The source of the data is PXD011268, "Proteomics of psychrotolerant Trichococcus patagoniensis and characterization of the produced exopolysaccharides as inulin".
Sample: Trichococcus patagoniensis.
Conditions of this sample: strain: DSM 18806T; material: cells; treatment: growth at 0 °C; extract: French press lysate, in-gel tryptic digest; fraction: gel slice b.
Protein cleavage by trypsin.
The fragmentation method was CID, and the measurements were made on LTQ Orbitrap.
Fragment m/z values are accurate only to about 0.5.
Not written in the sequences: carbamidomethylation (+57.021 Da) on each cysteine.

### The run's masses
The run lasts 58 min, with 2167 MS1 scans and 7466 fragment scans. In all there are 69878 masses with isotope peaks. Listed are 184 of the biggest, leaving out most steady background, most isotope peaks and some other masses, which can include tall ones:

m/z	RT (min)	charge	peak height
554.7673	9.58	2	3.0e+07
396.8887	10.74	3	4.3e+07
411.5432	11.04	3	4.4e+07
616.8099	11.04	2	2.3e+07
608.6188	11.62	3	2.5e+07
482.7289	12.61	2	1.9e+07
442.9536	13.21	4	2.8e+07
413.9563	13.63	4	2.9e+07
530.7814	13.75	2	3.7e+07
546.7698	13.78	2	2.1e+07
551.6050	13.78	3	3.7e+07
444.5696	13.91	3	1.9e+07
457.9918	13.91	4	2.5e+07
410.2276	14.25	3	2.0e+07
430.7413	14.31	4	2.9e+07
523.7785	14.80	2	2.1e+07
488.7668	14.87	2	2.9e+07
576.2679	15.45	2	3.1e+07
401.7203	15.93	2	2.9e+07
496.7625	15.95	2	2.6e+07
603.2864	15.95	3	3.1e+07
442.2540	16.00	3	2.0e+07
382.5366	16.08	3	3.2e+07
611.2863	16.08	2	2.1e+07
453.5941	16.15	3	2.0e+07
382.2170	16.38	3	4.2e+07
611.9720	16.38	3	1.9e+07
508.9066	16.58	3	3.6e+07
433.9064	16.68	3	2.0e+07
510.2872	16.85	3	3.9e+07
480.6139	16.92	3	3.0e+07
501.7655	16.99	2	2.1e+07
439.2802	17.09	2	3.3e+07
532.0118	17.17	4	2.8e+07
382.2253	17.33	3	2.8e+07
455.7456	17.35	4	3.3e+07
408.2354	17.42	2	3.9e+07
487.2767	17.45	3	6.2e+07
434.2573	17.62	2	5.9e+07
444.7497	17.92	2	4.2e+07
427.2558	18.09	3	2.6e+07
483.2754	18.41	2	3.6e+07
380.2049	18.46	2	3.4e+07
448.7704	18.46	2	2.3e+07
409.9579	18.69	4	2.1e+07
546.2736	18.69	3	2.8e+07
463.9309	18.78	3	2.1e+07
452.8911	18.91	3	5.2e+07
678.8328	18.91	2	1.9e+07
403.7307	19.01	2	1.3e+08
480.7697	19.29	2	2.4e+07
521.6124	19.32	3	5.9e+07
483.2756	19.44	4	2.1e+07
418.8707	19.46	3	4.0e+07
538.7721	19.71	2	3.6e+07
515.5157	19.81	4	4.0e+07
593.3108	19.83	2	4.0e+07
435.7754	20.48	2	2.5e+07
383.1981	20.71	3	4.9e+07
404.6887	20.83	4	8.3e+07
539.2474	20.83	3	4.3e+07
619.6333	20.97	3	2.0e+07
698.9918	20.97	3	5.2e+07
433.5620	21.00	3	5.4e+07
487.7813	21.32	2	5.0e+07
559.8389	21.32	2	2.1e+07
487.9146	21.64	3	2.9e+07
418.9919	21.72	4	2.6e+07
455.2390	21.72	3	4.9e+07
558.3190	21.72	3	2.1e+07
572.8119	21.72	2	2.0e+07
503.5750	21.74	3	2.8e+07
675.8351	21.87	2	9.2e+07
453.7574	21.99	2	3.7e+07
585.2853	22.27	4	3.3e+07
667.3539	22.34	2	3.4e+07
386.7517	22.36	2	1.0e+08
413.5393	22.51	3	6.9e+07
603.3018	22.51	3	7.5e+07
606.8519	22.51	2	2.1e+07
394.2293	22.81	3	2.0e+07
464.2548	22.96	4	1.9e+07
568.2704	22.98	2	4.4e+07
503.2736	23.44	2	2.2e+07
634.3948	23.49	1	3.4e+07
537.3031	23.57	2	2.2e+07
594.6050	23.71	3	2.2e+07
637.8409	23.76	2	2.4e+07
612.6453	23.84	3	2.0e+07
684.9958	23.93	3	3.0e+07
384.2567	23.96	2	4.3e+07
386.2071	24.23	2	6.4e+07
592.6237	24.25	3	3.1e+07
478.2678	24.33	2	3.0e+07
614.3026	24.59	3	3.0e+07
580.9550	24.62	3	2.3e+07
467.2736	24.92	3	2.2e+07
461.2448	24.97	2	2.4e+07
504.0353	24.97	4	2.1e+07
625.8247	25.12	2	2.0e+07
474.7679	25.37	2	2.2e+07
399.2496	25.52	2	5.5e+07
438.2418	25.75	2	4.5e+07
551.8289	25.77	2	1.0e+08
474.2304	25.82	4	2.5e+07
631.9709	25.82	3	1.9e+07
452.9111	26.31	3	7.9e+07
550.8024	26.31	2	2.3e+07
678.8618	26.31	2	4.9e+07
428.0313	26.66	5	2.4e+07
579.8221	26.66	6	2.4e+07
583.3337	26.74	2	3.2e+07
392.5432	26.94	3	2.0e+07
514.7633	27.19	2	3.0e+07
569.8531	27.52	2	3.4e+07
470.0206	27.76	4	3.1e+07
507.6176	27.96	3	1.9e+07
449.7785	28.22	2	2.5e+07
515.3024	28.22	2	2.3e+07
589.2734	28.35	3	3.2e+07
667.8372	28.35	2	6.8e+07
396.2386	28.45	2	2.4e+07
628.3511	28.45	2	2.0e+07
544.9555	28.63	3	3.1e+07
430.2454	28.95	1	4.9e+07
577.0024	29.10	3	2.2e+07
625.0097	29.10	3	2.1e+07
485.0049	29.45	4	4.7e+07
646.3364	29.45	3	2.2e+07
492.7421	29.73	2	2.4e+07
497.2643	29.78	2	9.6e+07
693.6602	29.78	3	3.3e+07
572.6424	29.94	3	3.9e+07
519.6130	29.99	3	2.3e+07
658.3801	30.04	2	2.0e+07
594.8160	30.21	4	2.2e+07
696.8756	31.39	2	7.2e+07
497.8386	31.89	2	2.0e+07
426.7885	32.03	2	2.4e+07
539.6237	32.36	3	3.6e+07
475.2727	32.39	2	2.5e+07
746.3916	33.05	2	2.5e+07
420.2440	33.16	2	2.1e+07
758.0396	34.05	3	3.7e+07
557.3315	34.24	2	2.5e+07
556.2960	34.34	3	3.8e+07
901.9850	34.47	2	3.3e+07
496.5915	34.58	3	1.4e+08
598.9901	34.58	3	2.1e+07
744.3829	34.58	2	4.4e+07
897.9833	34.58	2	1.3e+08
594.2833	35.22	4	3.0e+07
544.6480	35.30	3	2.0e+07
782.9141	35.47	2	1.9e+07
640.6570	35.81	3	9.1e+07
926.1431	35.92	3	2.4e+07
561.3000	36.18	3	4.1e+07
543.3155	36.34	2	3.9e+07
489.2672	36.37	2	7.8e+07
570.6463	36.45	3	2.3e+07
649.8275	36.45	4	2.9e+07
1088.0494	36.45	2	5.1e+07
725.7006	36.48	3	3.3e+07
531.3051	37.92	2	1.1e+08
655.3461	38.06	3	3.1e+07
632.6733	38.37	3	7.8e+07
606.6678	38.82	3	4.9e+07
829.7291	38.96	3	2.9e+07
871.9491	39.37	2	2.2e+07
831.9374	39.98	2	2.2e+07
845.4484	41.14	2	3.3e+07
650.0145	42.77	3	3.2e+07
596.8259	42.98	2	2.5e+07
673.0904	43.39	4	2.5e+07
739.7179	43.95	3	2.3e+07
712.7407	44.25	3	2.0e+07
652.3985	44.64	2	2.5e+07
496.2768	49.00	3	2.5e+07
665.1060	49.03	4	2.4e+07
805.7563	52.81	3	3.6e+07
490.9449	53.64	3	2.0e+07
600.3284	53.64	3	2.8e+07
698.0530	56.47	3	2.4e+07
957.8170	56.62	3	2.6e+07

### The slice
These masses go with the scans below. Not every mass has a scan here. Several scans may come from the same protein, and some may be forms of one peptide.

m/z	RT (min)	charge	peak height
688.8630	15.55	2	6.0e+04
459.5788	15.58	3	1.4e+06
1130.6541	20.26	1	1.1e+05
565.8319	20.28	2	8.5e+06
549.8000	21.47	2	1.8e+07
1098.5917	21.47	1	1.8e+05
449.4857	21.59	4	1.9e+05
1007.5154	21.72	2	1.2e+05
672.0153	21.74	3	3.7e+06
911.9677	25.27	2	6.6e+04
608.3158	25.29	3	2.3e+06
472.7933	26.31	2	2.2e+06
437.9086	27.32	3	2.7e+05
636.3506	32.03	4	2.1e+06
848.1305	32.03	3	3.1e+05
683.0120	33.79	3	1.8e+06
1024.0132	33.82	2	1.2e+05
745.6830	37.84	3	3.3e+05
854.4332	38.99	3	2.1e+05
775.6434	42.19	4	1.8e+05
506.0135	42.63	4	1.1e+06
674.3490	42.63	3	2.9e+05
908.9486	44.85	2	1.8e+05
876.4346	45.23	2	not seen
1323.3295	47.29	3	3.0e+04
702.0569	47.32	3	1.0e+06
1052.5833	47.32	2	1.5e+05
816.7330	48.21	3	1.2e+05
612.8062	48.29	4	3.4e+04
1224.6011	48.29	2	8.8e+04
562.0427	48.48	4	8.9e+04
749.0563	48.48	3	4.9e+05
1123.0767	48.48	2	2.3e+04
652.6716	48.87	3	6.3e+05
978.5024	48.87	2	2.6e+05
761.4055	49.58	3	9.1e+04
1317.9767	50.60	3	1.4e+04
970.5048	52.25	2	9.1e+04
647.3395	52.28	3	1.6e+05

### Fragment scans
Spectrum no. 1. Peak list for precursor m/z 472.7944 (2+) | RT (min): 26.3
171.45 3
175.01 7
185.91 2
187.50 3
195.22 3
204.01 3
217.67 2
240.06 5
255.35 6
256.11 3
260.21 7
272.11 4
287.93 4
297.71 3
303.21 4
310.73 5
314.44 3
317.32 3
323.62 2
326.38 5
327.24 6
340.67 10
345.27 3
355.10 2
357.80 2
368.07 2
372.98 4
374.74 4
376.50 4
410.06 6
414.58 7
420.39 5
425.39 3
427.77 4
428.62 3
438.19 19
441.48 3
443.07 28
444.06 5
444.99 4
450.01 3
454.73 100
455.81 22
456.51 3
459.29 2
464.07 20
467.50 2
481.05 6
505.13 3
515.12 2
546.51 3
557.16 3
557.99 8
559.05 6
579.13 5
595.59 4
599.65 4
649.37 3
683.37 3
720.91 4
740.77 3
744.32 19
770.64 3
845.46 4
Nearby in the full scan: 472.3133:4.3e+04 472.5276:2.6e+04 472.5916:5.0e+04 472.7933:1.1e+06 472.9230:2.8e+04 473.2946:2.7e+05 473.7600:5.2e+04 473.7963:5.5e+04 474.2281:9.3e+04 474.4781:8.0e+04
Rank 1: not identified

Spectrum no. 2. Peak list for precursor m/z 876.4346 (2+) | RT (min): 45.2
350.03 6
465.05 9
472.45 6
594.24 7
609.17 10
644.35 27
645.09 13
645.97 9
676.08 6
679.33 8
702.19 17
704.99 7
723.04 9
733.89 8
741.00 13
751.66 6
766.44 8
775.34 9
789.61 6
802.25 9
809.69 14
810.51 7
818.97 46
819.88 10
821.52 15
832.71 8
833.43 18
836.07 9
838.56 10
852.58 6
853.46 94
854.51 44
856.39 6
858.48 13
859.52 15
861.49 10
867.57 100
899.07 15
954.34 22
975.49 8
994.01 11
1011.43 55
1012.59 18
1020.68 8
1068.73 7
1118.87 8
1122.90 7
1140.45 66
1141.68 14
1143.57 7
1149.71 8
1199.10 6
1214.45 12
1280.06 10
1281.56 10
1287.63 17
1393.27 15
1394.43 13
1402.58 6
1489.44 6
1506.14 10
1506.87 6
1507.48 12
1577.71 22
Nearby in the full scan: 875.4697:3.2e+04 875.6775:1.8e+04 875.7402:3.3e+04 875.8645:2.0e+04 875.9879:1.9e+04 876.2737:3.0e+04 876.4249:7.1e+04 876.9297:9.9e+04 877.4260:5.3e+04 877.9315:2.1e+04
Rank 1: DSFDFEGTPFHLIAR
Confidence in the match: high, 99%
Source protein: GTPase Der (der, A0A2T5ILJ8)
Interpreted peaks: parent-H2O++ at 867.57, y7 at 853.46, y10 at 1140.45, y9 at 1011.43, y14++ at 818.97, y7 isotope at 854.51, y11++ at 644.35, y8 at 954.34, b14 at 1577.71, y9 isotope at 1012.59, y12++ at 702.19, y11 at 1287.63, b8 at 899.07, b12 at 1393.27, b12 isotope at 1394.43, b6 at 741.00, y5 at 609.17, y13++ at 775.34, b4 at 465.05, b6-H2O at 723.04, y13-H2O++ at 766.44, b5-H2O at 594.24, y12 at 1402.58, b3 at 350.03

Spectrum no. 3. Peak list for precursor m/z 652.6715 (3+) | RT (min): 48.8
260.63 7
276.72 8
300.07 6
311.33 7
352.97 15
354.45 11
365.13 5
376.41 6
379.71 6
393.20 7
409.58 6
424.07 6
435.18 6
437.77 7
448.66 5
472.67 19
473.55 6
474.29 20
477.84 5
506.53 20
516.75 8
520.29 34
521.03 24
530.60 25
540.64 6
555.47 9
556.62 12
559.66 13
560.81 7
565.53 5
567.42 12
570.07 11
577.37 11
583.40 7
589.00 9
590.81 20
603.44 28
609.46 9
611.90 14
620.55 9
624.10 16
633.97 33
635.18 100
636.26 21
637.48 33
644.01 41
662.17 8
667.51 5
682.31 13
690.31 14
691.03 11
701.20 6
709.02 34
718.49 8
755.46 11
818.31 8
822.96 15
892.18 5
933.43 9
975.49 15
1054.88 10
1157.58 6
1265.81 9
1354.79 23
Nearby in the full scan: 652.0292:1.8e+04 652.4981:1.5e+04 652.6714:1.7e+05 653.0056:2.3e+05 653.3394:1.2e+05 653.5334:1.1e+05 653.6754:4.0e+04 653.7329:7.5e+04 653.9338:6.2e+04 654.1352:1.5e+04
Rank 1: YGLIAFASSLDQIGPM(+15.99)TR
Confidence in the match: fairly high, 90%
Source protein: Glutamyl-tRNA(Gln) amidotransferase subunit A (gatA, A0A2T5IMB0)
Interpreted peaks: y4 at 520.29, y12-H2O++ or a6 at 637.48, b12++ at 633.97, y6 at 690.31, y10++ at 567.42, y5 at 577.37, b11++ at 570.07, y14++ at 755.46, y8 at 933.43, b7-H2O or b14++ at 718.49, y7 at 818.31, y4++ at 260.63, y7++ at 409.58

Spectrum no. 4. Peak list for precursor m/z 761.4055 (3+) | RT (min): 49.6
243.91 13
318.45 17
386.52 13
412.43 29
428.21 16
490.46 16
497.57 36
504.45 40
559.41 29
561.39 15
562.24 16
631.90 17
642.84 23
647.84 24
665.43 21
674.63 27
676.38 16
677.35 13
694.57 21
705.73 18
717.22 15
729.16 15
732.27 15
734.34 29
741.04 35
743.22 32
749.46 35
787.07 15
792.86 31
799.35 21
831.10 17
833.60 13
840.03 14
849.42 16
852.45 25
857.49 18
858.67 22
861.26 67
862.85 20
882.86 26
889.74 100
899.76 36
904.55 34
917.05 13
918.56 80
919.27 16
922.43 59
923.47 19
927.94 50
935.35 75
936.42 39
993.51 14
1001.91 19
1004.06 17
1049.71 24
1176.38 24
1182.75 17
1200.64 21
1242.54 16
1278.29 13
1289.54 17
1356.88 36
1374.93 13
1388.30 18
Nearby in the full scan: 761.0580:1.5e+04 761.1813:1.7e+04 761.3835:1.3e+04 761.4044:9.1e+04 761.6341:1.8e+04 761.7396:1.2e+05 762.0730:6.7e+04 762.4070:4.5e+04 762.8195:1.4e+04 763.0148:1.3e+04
Rank 1: VSRYGLIAFASSLDQIGPMTR
Confidence in the match: medium, 80%
Source protein: Glutamyl-tRNA(Gln) amidotransferase subunit A (gatA, A0A2T5IMB0), if the peptide is right
Interpreted peaks: b16++ at 861.26, y4 or b9++ at 504.45, b14++ at 741.04, y10++ at 559.41, b19++ at 1004.06, b6 at 676.38, y5 at 561.39

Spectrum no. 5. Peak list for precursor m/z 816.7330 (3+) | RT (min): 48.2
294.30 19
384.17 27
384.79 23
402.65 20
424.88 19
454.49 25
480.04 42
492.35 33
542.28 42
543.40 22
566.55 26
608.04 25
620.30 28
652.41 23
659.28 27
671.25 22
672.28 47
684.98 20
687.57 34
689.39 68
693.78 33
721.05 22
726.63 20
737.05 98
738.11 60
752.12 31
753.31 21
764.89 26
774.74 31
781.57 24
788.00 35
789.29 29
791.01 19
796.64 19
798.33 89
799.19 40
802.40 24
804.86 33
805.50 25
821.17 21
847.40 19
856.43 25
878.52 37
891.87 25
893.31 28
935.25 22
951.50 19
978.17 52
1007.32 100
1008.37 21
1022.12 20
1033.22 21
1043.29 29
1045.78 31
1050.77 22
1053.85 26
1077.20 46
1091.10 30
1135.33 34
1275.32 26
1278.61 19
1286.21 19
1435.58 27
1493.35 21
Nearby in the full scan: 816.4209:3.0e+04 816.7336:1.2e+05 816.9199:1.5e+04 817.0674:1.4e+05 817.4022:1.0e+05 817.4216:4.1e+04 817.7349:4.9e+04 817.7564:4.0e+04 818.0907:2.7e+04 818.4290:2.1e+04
Rank 1: IYQAAFALEQANDYLEQHPNL
Confidence in the match: high, 99%
Source protein: Glutamyl-tRNA(Gln) amidotransferase subunit A (gatA, A0A2T5IMB0)
Interpreted peaks: b9 at 1007.32, y6 at 737.05, y6 isotope at 738.11, y4 at 480.04, b10 at 1135.33, b13 at 1435.58, b18++ at 1053.85, y5 at 608.04, b15++ at 856.43, y12++ at 721.05, b9 isotope at 1008.37, y18++ at 1022.12, y16++ at 951.50, b15-H2O++ at 847.40

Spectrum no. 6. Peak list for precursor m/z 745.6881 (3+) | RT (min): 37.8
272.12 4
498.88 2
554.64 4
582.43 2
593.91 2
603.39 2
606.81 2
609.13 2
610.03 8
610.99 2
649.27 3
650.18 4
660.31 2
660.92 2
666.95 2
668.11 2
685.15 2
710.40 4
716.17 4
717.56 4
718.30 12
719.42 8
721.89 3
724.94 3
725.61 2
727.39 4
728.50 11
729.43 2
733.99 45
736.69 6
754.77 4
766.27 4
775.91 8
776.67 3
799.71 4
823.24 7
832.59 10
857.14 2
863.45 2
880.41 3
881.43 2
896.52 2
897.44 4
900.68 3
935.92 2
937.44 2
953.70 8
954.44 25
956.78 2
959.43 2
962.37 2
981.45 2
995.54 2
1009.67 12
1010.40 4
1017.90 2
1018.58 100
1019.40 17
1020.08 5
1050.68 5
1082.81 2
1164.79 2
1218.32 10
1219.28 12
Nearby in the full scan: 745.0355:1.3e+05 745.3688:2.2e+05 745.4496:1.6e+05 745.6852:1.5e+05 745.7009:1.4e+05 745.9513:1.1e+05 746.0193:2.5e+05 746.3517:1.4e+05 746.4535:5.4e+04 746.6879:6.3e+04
Rank 1: AQENEIIQAMEDNDDMKLK
Confidence in the match: high, 99%
Source protein: Homoserine dehydrogenase (C8U37_10196, A0A2T5IR10)
Interpreted peaks: y17++ at 1018.58, y16++ at 954.44, y17-H2O++ at 1009.67, y14++ at 832.59, y13++ at 775.91, y7 at 863.45

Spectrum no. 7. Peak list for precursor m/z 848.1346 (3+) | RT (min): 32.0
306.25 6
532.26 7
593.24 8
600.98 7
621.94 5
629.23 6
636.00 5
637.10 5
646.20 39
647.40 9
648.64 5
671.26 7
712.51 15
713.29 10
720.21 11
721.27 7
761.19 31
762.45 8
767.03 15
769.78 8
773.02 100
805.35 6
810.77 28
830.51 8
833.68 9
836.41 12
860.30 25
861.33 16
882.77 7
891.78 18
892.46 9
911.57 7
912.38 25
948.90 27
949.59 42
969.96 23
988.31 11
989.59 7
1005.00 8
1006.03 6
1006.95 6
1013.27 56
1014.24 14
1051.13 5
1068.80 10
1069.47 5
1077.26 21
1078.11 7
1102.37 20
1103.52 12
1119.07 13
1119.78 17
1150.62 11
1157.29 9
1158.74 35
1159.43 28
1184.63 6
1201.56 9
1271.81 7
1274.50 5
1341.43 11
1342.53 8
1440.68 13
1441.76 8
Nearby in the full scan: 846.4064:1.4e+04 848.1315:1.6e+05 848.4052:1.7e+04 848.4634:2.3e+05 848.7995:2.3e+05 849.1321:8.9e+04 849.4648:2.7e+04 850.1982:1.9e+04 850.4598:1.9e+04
Rank 1: ILYQSDKPVILAVNKVDNPEMR
Confidence in the match: high, 99%
Source protein: GTPase Der (der, A0A2T5ILJ8)
Interpreted peaks: y20+++ at 773.02, y18++ at 1013.27, y5 at 646.20, y20++ at 1158.74, y6 at 761.19, b17++ at 948.90, y16++ at 912.38, y7 at 860.30, y17++ at 969.96, y19++ at 1077.26, y9 at 1102.37, b16++ at 891.78, y7 isotope at 861.33, b20++ at 1119.07, b13 at 1440.68, y9 isotope at 1103.52, b6 at 720.21, y8 at 988.31, y10 at 1201.56, b13 isotope at 1441.76, y4 at 532.26, y5-NH3 at 629.23, b21++ at 1184.63, b11++ at 636.00

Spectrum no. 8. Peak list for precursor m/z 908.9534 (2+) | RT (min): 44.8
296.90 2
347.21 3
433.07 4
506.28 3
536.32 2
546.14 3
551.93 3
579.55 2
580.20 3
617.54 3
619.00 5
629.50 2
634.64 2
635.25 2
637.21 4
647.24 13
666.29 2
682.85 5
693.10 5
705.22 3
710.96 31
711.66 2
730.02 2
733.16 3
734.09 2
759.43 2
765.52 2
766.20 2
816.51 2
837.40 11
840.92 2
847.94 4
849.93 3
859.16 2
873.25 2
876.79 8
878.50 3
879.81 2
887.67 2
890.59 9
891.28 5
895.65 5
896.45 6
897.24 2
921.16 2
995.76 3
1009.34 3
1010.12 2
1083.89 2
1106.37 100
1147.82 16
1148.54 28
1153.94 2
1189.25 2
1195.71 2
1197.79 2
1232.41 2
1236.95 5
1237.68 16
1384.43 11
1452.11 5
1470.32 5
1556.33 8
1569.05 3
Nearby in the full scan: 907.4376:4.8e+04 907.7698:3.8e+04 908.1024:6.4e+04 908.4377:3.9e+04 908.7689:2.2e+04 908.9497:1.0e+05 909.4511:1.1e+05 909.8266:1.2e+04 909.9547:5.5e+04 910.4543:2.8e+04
Rank 1: M(+15.99)LGDFMPIYDATVVTK
Confidence in the match: high, 99%
Source protein: Glutamyl-tRNA(Gln) amidotransferase subunit A (gatA, A0A2T5IMB0)
Interpreted peaks: y10 at 1106.37, b6 at 710.96, y11 at 1237.68, y12 at 1384.43, y14 at 1556.33, b13 at 1470.32, b6-H2O at 693.10, y11++ at 619.00, b4 at 433.07, y3 at 347.21, a5 at 551.93, y7 at 733.16, y9 at 1009.34, b5 at 580.20, y7 isotope at 734.09, b8 at 921.16

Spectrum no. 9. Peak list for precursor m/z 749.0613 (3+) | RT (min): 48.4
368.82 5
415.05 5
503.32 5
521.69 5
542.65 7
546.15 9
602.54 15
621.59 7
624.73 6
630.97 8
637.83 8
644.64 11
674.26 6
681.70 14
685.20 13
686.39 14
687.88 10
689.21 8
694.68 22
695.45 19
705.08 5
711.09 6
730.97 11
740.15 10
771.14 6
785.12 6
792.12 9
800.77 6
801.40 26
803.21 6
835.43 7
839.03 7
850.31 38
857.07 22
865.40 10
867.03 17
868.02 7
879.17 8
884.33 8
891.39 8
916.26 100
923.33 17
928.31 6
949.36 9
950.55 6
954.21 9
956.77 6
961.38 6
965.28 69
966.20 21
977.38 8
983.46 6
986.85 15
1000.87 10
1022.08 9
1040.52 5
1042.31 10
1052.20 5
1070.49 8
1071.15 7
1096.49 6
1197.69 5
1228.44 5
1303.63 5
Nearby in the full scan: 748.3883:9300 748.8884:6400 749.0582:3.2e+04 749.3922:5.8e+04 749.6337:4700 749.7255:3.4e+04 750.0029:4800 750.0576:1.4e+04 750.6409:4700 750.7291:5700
Rank 1: SDIVMVVLNAEEGIQEQDKK
Confidence in the match: fairly high, 90%
Source protein: GTPase Der (der, A0A2T5ILJ8)
Interpreted peaks: y16++ at 916.26, y17++ at 965.28, y15++ at 850.31, y14++ at 801.40, y12++ at 694.68, y10++ at 602.54, y18+++ at 681.70, b10 at 1042.31, b5 at 546.15, y18++ at 1022.08, b9-NH3 at 954.21, y11++ at 637.83, y19-H2O++ at 1070.49, b4 at 415.05, b10++ at 521.69

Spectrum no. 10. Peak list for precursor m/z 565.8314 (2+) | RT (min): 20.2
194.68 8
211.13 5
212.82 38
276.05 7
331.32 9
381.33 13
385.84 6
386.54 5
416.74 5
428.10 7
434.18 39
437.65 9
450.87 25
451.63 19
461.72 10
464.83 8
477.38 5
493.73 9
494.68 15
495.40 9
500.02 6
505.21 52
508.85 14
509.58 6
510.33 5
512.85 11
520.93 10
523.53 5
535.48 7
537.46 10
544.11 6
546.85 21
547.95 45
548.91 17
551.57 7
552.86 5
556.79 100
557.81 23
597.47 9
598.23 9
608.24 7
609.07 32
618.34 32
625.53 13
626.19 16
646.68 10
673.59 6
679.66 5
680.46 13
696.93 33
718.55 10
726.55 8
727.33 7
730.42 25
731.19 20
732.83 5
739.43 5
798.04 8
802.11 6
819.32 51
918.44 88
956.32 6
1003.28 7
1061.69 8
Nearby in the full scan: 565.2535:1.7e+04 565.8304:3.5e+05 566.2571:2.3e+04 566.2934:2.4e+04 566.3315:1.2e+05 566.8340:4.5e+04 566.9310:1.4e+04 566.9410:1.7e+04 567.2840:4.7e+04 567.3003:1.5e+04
Rank 1: VIVSNIAGTTR
Confidence in the match: high, 99%
Source protein: GTPase Der (der, A0A2T5ILJ8)
Interpreted peaks: parent-H2O++ at 556.79, y9 at 918.44, y5 at 505.21, y8 at 819.32, y4 at 434.18, b2 at 212.82, y6 at 618.34, y9-H2O++ at 450.87, b6 at 626.19, b4-H2O at 381.33, y2 at 276.05, b6-H2O at 608.24, b10 at 956.32

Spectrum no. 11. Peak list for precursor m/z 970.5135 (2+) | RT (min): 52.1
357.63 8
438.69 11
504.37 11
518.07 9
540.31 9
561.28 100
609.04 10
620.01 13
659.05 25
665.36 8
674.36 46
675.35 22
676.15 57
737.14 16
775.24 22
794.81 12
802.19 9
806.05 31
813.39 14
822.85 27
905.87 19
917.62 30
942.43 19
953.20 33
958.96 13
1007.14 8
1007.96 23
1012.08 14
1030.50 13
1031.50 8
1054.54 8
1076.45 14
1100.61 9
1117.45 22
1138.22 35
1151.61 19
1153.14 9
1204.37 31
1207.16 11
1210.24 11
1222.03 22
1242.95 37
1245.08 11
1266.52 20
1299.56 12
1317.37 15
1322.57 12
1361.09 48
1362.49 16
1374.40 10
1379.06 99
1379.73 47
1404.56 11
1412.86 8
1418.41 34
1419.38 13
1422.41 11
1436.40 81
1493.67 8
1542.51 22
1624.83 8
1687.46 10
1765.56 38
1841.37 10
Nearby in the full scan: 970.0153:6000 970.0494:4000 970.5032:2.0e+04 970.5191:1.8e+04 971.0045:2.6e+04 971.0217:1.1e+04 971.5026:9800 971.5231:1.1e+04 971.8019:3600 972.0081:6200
Relative to scan 3, the neutral mass is about 15.98 Da lighter. Moved by the same mass: that scan's y4 to 504.37, y5 to 561.28, y6 to 674.36, y7 to 802.19, y8 to 917.62.
Rank 1: YGLIAFASSLDQIGPMTR
Confidence in the match: high, 99%
Source protein: Glutamyl-tRNA(Gln) amidotransferase subunit A (gatA, A0A2T5IMB0)
Interpreted peaks: y5 at 561.28, b14 at 1436.40, b13 at 1379.73, y6 at 674.36, b17 at 1765.56, b11 at 1138.22, y11 at 1204.37, y8 at 917.62, y10 at 1117.45, y6 isotope at 675.35, b12 at 1266.52, b13-NH3 at 1362.49, y9 at 1030.50, y4 at 504.37, y13-H2O at 1404.56, y13 at 1422.41, y7 at 802.19, b5 at 518.07, b6 at 665.36, y9 isotope at 1031.50, y14 at 1493.67

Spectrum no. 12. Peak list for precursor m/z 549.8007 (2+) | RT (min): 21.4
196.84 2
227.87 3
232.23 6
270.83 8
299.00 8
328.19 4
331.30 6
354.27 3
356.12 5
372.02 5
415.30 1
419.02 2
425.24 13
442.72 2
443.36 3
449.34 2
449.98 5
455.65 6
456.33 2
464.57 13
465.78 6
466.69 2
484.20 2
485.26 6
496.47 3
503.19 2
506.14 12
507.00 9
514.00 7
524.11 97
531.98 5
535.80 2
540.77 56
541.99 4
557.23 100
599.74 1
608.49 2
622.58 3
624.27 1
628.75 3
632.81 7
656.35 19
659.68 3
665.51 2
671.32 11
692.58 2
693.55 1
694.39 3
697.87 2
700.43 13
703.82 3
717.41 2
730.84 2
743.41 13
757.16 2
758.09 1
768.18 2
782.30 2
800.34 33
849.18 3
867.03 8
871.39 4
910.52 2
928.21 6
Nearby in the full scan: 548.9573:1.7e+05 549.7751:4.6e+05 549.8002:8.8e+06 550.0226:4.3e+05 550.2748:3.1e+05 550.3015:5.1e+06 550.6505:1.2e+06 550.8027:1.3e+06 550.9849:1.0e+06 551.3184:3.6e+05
Rank 1: GLGAGSVPEVGR
Confidence in the match: high, 99%
Source protein: Cell division protein FtsZ (ftsZ, A0A2T5IR51)
Interpreted peaks: y5 at 557.23, b7-H2O at 524.11, parent-H2O++ at 540.77, y8 at 800.34, y6 at 656.35, y7 at 743.41, b6-H2O at 425.24, y10++ at 464.57, b4 at 299.00, y3 at 331.30, y2 at 232.23, b5 at 356.12, y9 at 871.39, a5 at 328.19, y10-H2O at 910.52

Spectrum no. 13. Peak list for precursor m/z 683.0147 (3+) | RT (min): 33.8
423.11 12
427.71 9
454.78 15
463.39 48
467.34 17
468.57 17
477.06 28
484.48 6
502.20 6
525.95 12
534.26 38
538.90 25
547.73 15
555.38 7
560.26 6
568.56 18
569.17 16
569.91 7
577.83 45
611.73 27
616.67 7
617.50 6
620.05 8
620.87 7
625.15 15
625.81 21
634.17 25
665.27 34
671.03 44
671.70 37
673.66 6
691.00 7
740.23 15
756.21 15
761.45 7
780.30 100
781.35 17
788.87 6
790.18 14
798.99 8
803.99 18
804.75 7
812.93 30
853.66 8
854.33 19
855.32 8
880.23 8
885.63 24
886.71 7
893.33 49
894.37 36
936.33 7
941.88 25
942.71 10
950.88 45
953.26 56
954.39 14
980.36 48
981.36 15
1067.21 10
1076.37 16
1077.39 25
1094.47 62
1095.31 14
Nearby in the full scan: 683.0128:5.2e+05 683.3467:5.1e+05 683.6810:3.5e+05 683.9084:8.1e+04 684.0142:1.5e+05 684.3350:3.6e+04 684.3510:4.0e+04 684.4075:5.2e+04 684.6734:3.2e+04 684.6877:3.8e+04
Rank 1: YGYRAENVNSLDELYIK
Confidence in the match: high, 99%
Source protein: Glutamyl-tRNA(Gln) amidotransferase subunit A (gatA, A0A2T5IMB0)
Interpreted peaks: y6 at 780.30, y9 at 1094.47, b8 at 953.26, y7 at 893.33, y8 at 980.36, b16++ at 950.88, b10++ at 577.83, b9++ at 534.26, y5 at 665.27, b14++ at 812.93, b8++ at 477.06, b11++ at 634.17, b7 at 854.33, b14-H2O++ at 803.99, y6 isotope at 781.35, y8 isotope at 981.36, b6 at 740.23, b13++ at 756.21, y9++ at 547.73, y9 isotope at 1095.31, b8 isotope at 954.39, y3 at 423.11, b9 at 1067.21, b7++ at 427.71, b7 isotope at 855.32, b8-NH3 at 936.33, y14+++ at 555.38

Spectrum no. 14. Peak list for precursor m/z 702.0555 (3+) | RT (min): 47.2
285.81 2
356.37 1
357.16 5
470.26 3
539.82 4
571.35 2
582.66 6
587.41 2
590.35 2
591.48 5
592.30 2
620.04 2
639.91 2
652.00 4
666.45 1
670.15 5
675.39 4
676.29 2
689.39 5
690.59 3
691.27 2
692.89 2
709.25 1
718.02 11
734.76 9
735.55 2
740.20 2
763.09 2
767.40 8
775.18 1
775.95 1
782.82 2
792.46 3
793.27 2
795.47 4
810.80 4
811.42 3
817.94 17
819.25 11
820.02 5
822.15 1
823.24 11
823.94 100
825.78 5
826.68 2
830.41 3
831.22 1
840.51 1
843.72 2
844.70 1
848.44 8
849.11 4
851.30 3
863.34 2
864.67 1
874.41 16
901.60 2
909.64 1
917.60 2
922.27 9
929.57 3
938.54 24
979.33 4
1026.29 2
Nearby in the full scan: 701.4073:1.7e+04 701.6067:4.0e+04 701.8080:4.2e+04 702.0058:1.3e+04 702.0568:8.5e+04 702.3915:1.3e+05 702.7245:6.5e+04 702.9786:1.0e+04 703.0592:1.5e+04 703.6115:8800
Rank 1: DLGALTVGVVTRPFTFEGPK
Confidence in the match: high, 99%
Source protein: Cell division protein FtsZ (ftsZ, A0A2T5IR51)
Interpreted peaks: y18++ at 938.54, y15++ at 817.94, y16++ at 874.41, y13++ at 718.02, y8 at 922.27, y14++ at 767.40, y12++ at 689.39, b4 at 357.16, b7 at 670.15, b5 at 470.26, b6 at 571.35

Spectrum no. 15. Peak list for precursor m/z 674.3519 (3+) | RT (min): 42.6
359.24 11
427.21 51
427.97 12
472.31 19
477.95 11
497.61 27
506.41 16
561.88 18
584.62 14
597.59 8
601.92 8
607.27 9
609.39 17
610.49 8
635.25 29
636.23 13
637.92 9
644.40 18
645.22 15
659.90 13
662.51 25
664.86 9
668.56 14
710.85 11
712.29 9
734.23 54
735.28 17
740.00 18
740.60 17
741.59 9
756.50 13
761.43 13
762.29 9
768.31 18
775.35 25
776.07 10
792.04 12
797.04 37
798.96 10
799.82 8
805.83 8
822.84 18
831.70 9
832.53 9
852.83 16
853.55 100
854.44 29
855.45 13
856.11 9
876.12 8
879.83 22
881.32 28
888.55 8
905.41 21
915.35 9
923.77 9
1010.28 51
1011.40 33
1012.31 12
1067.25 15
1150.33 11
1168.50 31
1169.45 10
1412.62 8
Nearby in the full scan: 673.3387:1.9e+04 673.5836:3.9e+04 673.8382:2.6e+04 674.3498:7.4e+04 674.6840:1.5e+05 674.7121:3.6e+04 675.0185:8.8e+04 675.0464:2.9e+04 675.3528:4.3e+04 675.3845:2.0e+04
Against scan 2, this peptide measures about 269.18 Da heavier. The peaks in common include that scan's y5, y7 and y11++. Moved by the same mass: that scan's b4 to 734.23 (b6 here), b6 to 1010.28 (b8 here), b8 to 1168.50 (b10 here).
Rank 1: IRDSFDFEGTPFHLIAR
Confidence in the match: high, 99%
Source protein: GTPase Der (der, A0A2T5ILJ8)
Interpreted peaks: y7 at 853.55, b6 at 734.23, y7++ at 427.21, b8 at 1010.28, b10 at 1168.50, y7 isotope at 854.44, b7 at 881.32, b13++ or y13++ at 775.35, y4 or b4 at 472.31, y11++ at 644.40, y5 at 609.39, b6 isotope at 735.28, y9++ at 506.41, b10++ or y15+++ at 584.62, parent-H2O+++ at 668.56, y6 at 756.50, y3 at 359.24, y8++ at 477.95, b10 isotope at 1169.45, y5 isotope at 610.49, b15++ at 888.55, b12 at 1412.62

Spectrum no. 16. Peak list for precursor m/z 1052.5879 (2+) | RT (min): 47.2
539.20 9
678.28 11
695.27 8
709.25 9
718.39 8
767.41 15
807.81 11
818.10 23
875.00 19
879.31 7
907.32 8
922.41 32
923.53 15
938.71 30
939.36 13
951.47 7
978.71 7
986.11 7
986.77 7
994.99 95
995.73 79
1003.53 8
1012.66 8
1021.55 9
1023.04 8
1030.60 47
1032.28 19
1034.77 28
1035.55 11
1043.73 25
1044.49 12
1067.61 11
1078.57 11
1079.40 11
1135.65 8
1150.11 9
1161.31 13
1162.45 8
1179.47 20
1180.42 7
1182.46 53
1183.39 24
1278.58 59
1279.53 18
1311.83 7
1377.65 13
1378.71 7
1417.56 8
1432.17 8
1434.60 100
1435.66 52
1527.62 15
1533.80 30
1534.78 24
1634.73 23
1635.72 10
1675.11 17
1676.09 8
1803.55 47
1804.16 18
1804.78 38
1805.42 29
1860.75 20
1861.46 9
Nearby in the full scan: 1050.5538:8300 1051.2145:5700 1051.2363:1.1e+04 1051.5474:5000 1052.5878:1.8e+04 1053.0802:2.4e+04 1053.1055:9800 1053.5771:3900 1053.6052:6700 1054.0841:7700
Same neutral mass as scan 14, at another charge and at about the same time. Shared peaks include scan 14's y8, y14++, y15++ and y18++.
Rank 1: DLGALTVGVVTRPFTFEGPK
Confidence in the match: high, 99%
Source protein: Cell division protein FtsZ (ftsZ, A0A2T5IR51)
Interpreted peaks: y13 at 1434.60, y19++ at 994.99, y11 at 1278.58, b12 at 1182.46, y13 isotope at 1435.66, b17 at 1803.55, y8 at 922.41, y14 at 1533.80, y18++ at 938.71, parent-H2O++ at 1043.73, b12 isotope at 1183.39, y14 isotope at 1534.78, y15++ at 818.10, y15 at 1634.73, y10 at 1179.47, b18 at 1860.75, b15 at 1527.62, y14++ at 767.41, y8 isotope at 923.53, y12 at 1377.65, y6 at 678.28, y9 at 1078.57, y15 isotope at 1635.72, b8-H2O at 709.25, b10-H2O at 907.32, y13-NH3 at 1417.56, y19-H2O++ at 986.11, y12 isotope at 1378.71, y10 isotope at 1180.42

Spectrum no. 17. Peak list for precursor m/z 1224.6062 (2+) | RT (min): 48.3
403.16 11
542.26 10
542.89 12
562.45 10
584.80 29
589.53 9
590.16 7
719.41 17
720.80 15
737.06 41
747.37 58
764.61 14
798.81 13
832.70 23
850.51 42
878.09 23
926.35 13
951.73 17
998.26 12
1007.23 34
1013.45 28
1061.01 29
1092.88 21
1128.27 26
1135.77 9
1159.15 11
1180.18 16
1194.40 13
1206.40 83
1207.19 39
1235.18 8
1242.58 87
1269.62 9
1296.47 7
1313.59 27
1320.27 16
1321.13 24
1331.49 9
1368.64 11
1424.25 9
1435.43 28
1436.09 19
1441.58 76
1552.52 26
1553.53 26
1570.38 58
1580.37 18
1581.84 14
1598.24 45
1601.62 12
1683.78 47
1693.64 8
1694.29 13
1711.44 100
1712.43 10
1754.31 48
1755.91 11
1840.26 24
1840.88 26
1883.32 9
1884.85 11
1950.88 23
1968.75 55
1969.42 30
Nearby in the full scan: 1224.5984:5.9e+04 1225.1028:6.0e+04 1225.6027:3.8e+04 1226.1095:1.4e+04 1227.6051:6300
The same neutral mass as scan 5, in a different charge state and at about the same time. The peaks in common include scan 5's b9, b13, y6 and y16++.
Rank 1: IYQAAFALEQANDYLEQHPNL
Confidence in the match: high, 99%
Source protein: Glutamyl-tRNA(Gln) amidotransferase subunit A (gatA, A0A2T5IMB0)
Interpreted peaks: y10 at 1242.58, b11 at 1206.40, y12 at 1441.58, b7-H2O at 747.37, y13 at 1570.38, b17 at 1968.75, y14 at 1683.78, y7 at 850.51, y6 at 737.06, b9 at 1007.23, y8 at 1013.45, b13 at 1435.43, y11 at 1313.59, y9 at 1128.27, y13-H2O isotope at 1553.53, b16 at 1840.88, y13-H2O at 1552.52, y15++ or b8 at 878.09, b17-H2O at 1950.88, y16++ at 951.73, y6-H2O at 719.41, y16-NH3 at 1884.85, b20++ or y20-H2O++ at 1159.15, b15-H2O at 1693.64, y5-H2O at 590.16, y11-NH3 at 1296.47

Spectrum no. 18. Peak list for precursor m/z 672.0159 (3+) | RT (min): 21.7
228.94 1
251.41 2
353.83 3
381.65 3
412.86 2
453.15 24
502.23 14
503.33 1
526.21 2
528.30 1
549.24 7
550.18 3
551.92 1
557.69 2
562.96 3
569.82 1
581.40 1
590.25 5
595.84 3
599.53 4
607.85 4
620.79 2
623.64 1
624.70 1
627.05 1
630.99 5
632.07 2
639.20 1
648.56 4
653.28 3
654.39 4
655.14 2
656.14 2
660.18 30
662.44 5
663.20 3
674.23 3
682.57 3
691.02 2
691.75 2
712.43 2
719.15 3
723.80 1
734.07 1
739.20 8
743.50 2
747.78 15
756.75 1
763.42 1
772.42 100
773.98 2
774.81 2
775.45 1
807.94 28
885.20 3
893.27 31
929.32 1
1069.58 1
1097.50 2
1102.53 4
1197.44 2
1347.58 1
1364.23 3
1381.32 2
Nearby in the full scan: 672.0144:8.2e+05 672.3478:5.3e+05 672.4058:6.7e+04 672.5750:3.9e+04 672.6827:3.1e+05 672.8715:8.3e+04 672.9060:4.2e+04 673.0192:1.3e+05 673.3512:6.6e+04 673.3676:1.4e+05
Rank 1: EVGNAPVSYPEKQLPTER
Confidence in the match: high, 99%
Source protein: Cell division protein FtsZ (ftsZ, A0A2T5IR51)
Interpreted peaks: y13++ at 772.42, y16++ at 893.27, y14++ at 807.94, b5-H2O at 453.15, b14-H2O++ at 747.78, y4 at 502.23, y9++ at 549.24, y10++ at 630.99, y11++ at 674.23, y9 at 1097.50, y4 isotope at 503.33

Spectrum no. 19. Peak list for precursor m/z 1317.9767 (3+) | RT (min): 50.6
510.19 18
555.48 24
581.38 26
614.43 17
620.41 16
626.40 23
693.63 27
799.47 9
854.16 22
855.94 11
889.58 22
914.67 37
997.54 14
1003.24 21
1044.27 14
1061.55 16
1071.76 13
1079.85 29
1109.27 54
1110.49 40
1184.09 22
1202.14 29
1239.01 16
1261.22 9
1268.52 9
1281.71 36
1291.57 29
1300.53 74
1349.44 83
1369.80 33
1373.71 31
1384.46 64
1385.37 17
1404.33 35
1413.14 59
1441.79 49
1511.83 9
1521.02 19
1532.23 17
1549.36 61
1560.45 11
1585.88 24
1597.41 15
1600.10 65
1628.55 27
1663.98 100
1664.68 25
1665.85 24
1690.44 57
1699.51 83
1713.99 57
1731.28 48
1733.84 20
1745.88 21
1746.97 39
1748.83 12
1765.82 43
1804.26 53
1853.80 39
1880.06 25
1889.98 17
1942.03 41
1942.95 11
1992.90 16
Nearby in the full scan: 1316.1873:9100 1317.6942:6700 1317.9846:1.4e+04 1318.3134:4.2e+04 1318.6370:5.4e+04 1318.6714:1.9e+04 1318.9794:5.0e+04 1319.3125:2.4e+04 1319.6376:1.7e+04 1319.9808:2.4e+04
Rank 1: KAAEESEQQISEALAGADMIFVTCGMGGGTGTGAAPIVAR
Confidence in the match: fairly high, 90%
Source protein: Cell division protein FtsZ (ftsZ, A0A2T5IR51)
Interpreted peaks: b34++ at 1663.98, b35++ at 1699.51, b32++ at 1600.10, b26++ at 1384.46, b31++ at 1549.36, b27++ at 1413.14, b35-H2O++ at 1690.44, b17 at 1713.99, b37++ at 1804.26, b28++ at 1441.79, b38++ at 1853.80, b24-H2O++ at 1281.71, b27-H2O++ at 1404.33, b33++ at 1628.55, y20 at 1880.06, b15 at 1585.88, y5 at 555.48, y6 at 626.40, y25++ at 1184.09, b30++ at 1521.02, y21 at 1992.90, b30-H2O++ at 1511.83

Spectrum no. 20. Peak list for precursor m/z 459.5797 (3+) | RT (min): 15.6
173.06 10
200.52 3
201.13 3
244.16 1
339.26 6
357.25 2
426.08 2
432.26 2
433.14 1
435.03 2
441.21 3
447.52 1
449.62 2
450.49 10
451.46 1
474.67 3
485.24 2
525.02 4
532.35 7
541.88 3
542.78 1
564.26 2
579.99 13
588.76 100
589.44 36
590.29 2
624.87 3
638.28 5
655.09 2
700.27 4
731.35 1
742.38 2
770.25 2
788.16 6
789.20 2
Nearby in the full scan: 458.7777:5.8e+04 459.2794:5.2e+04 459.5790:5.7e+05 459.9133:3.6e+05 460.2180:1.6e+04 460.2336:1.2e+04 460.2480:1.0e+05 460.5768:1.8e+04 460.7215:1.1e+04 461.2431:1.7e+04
Rank 1: TVLDRDIEKCK
Confidence in the match: high, 99%
Source protein: Homoserine dehydrogenase (C8U37_10196, A0A2T5IR10)
Interpreted peaks: y9++ at 588.76, y9-H2O++ at 579.99, a2 at 173.06, y8++ at 532.35, y5++ at 339.26, y10++ at 638.28, b6 at 700.27, b2 at 201.13, y7++ at 474.67

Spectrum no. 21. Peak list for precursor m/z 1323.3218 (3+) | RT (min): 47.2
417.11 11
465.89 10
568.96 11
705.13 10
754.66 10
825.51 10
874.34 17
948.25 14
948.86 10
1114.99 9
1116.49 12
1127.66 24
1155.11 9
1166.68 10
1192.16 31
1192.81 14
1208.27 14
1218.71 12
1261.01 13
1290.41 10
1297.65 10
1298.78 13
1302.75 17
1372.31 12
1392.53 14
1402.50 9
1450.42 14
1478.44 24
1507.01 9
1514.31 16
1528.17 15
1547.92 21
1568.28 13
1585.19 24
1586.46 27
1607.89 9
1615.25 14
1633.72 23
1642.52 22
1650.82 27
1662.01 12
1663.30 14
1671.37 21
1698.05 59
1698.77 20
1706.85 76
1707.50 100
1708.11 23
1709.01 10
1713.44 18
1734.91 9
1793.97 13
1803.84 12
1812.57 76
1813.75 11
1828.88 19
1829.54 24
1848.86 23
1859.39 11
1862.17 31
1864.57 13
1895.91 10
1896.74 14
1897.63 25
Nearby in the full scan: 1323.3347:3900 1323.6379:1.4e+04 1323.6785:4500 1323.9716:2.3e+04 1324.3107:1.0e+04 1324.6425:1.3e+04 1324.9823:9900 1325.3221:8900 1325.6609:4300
Compared with scan 19, the neutral mass is about 16.04 Da heavier. Moved by the same mass, divided by the ion's charge: that scan's b26++ to 1392.53, b32++ to 1607.89, b35++ to 1707.50, b37++ to 1812.57, b38++ to 1862.17.
Rank 1: KAAEESEQQISEALAGADM(+15.99)IFVTCGMGGGTGTGAAPIVAR
Confidence in the match: medium, 70%
Other contenders: KAAEESEQQISEALAGADMIFVTCGM(+15.99)GGGTGTGAAPIVAR (very low, 20%)
Too few site-determining ions to place the modification firmly.
Source protein: Cell division protein FtsZ (ftsZ, A0A2T5IR51)
Interpreted peaks (first sequence): b35++ at 1707.50, b37++ at 1812.57, b35-H2O++ at 1698.05, y25++ at 1192.16, b38++ at 1862.17, b39++ at 1897.63, y13 or y23++ at 1127.66, b29++ at 1478.44, y18 at 1633.72, b16 at 1642.52, y32++ or b31-H2O++ at 1547.92, b18 at 1828.88, b26++ at 1392.53, b24++ at 1298.78, y16 at 1372.31, b23++ or y26-H2O++ at 1218.71, b32++ at 1607.89

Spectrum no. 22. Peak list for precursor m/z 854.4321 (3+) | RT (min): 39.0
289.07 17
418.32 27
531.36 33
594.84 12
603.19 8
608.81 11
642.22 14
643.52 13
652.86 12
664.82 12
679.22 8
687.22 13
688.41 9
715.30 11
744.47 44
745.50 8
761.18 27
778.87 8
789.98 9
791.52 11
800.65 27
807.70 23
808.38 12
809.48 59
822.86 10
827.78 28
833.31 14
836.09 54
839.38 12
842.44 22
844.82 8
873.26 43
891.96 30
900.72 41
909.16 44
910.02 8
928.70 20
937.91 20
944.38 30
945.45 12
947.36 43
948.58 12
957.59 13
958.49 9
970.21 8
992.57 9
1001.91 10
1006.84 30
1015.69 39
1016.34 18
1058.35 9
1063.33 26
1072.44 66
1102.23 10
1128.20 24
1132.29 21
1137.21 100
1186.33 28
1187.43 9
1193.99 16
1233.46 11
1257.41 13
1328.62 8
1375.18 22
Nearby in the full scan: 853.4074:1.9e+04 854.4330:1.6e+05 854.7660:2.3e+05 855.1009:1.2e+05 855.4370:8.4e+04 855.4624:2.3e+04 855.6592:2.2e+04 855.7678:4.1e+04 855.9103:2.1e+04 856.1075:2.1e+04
Rank 1: GLSKDFLWGGATAANQAEGGVLEGGR
Confidence in the match: high, 99%
Source protein: 6-phospho-beta-glucosidase (C8U37_11414, A0A2T5IHK6)
Interpreted peaks: b23++ at 1137.21, y11 at 1072.44, b16++ at 809.48, y8 at 744.47, b18++ at 909.16, y9 at 873.26, b8 at 947.36, y19++ at 900.72, b21++ at 1015.69, y5 or b10++ at 531.36, b21-H2O++ at 1006.84, y10 at 944.38, y19-H2O++ at 891.96, y12 at 1186.33, y4 at 418.32, b7 at 761.18, b23-H2O++ at 1128.20, y18++ at 807.70, b11 at 1132.29, b19++ at 937.91, y3 at 289.07, b25++ at 1193.99, y7 at 687.22, y13 at 1257.41, y20++ or b20-H2O++ at 957.59, y10 isotope at 945.45, y14++ at 664.82, b13++ at 652.86, b12 at 1233.46, y15++ at 715.30, y12 isotope at 1187.43, b17++ at 844.82, y14 at 1328.62, b14-H2O++ at 679.22

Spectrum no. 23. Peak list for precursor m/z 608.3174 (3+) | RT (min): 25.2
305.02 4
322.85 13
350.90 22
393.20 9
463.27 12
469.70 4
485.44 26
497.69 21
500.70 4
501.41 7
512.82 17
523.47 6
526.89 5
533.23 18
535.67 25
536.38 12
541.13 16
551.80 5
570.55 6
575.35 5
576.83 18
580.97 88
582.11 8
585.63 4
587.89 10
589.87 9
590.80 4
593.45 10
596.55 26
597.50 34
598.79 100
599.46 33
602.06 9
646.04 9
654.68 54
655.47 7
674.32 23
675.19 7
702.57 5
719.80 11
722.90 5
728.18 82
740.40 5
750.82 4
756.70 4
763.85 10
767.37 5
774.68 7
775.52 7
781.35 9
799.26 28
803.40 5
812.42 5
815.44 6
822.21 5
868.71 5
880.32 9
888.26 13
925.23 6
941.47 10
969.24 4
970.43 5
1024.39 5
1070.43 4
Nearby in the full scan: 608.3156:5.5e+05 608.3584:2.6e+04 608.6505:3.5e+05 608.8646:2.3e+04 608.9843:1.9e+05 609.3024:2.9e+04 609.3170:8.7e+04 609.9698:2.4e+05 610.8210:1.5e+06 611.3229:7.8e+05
Rank 1: QPAAFNGIVGM(+15.99)KPTYGR
Confidence in the match: high, 99%
Source protein: Glutamyl-tRNA(Gln) amidotransferase subunit A (gatA, A0A2T5IMB0)
Interpreted peaks: y13++ at 728.18, y12++ at 654.68, y11++ at 597.50, b8 or y15++ at 799.26, y9++ at 512.82, y8++ at 463.27, y14++ at 763.85, y5 at 593.45, b8-H2O at 781.35, y12-H2O++ at 646.04, y5-H2O at 575.35, y9 at 1024.39, b11++ at 551.80

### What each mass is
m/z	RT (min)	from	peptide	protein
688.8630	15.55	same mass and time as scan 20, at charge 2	TVLDRDIEKCK	Homoserine dehydrogenase (A0A2T5IR10)
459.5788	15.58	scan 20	TVLDRDIEKCK	Homoserine dehydrogenase (A0A2T5IR10)
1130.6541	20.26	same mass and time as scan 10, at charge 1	VIVSNIAGTTR	der
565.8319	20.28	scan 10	VIVSNIAGTTR	der
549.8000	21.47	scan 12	GLGAGSVPEVGR	ftsZ
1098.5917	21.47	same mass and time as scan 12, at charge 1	GLGAGSVPEVGR	ftsZ
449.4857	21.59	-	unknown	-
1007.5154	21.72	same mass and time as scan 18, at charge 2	EVGNAPVSYPEKQLPTER	ftsZ
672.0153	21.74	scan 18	EVGNAPVSYPEKQLPTER	ftsZ
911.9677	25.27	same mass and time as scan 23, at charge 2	QPAAFNGIVGM(+15.99)KPTYGR	gatA
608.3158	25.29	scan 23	QPAAFNGIVGM(+15.99)KPTYGR	gatA
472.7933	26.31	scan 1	unknown	-
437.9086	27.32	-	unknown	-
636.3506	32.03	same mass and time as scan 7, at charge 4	ILYQSDKPVILAVNKVDNPEMR	der
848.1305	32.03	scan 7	ILYQSDKPVILAVNKVDNPEMR	der
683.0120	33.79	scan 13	YGYRAENVNSLDELYIK	gatA
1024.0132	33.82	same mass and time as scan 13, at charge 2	YGYRAENVNSLDELYIK	gatA
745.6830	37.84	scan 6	AQENEIIQAMEDNDDMKLK	Homoserine dehydrogenase (A0A2T5IR10)
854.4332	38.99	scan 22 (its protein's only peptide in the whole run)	GLSKDFLWGGATAANQAEGGVLEGGR	6-phospho-beta-glucosidase (A0A2T5IHK6) (rests on one peptide)
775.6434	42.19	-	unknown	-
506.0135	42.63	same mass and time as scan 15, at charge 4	IRDSFDFEGTPFHLIAR	der
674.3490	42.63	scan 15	IRDSFDFEGTPFHLIAR	der
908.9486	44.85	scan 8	M(+15.99)LGDFMPIYDATVVTK	gatA
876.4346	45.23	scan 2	DSFDFEGTPFHLIAR	der
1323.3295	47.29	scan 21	KAAEESEQQISEALAGADM(+15.99)IFVTCGMGGGTGTGAAPIVAR (site uncertain)	ftsZ
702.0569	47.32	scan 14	DLGALTVGVVTRPFTFEGPK	ftsZ
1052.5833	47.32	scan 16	DLGALTVGVVTRPFTFEGPK	ftsZ
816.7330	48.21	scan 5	IYQAAFALEQANDYLEQHPNL	gatA
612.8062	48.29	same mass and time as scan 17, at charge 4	IYQAAFALEQANDYLEQHPNL	gatA
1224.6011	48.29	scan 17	IYQAAFALEQANDYLEQHPNL	gatA
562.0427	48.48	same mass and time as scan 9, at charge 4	SDIVMVVLNAEEGIQEQDKK	der
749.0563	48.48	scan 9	SDIVMVVLNAEEGIQEQDKK	der
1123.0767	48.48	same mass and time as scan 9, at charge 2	SDIVMVVLNAEEGIQEQDKK	der
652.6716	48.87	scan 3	YGLIAFASSLDQIGPM(+15.99)TR	gatA
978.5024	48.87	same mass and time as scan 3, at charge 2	YGLIAFASSLDQIGPM(+15.99)TR	gatA
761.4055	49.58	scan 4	VSRYGLIAFASSLDQIGPMTR (uncertain)	gatA, if the peptide is right
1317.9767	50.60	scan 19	KAAEESEQQISEALAGADMIFVTCGMGGGTGTGAAPIVAR	ftsZ
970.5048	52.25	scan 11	YGLIAFASSLDQIGPMTR	gatA
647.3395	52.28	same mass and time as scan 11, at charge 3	YGLIAFASSLDQIGPMTR	gatA

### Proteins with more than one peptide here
- Scans 2, 7, 9, 10 and 15: 5 peptides of GTPase Der (der, A0A2T5ILJ8). These scans cover residues 106-127, 201-211, 259-278 and 418-434 of its 437 residues.
- Scans 3, 5, 8, 11, 13, 17 and 23: 5 peptides of Glutamyl-tRNA(Gln) amidotransferase subunit A (gatA, A0A2T5IMB0). These scans cover residues 93-108, 179-195, 199-216, 327-343 and 464-484 of its 484 residues. Scan 4 may belong here too.
- Scans 6 and 20: 2 peptides of Homoserine dehydrogenase (C8U37_10196, A0A2T5IR10). These scans cover residues 42-52 and 403-421 of its 429 residues.
- Scans 12, 14, 16, 18, 19 and 21: 4 peptides of Cell division protein FtsZ (ftsZ, A0A2T5IR51). These scans cover residues 69-120, 124-143 and 339-356 of its 429 residues.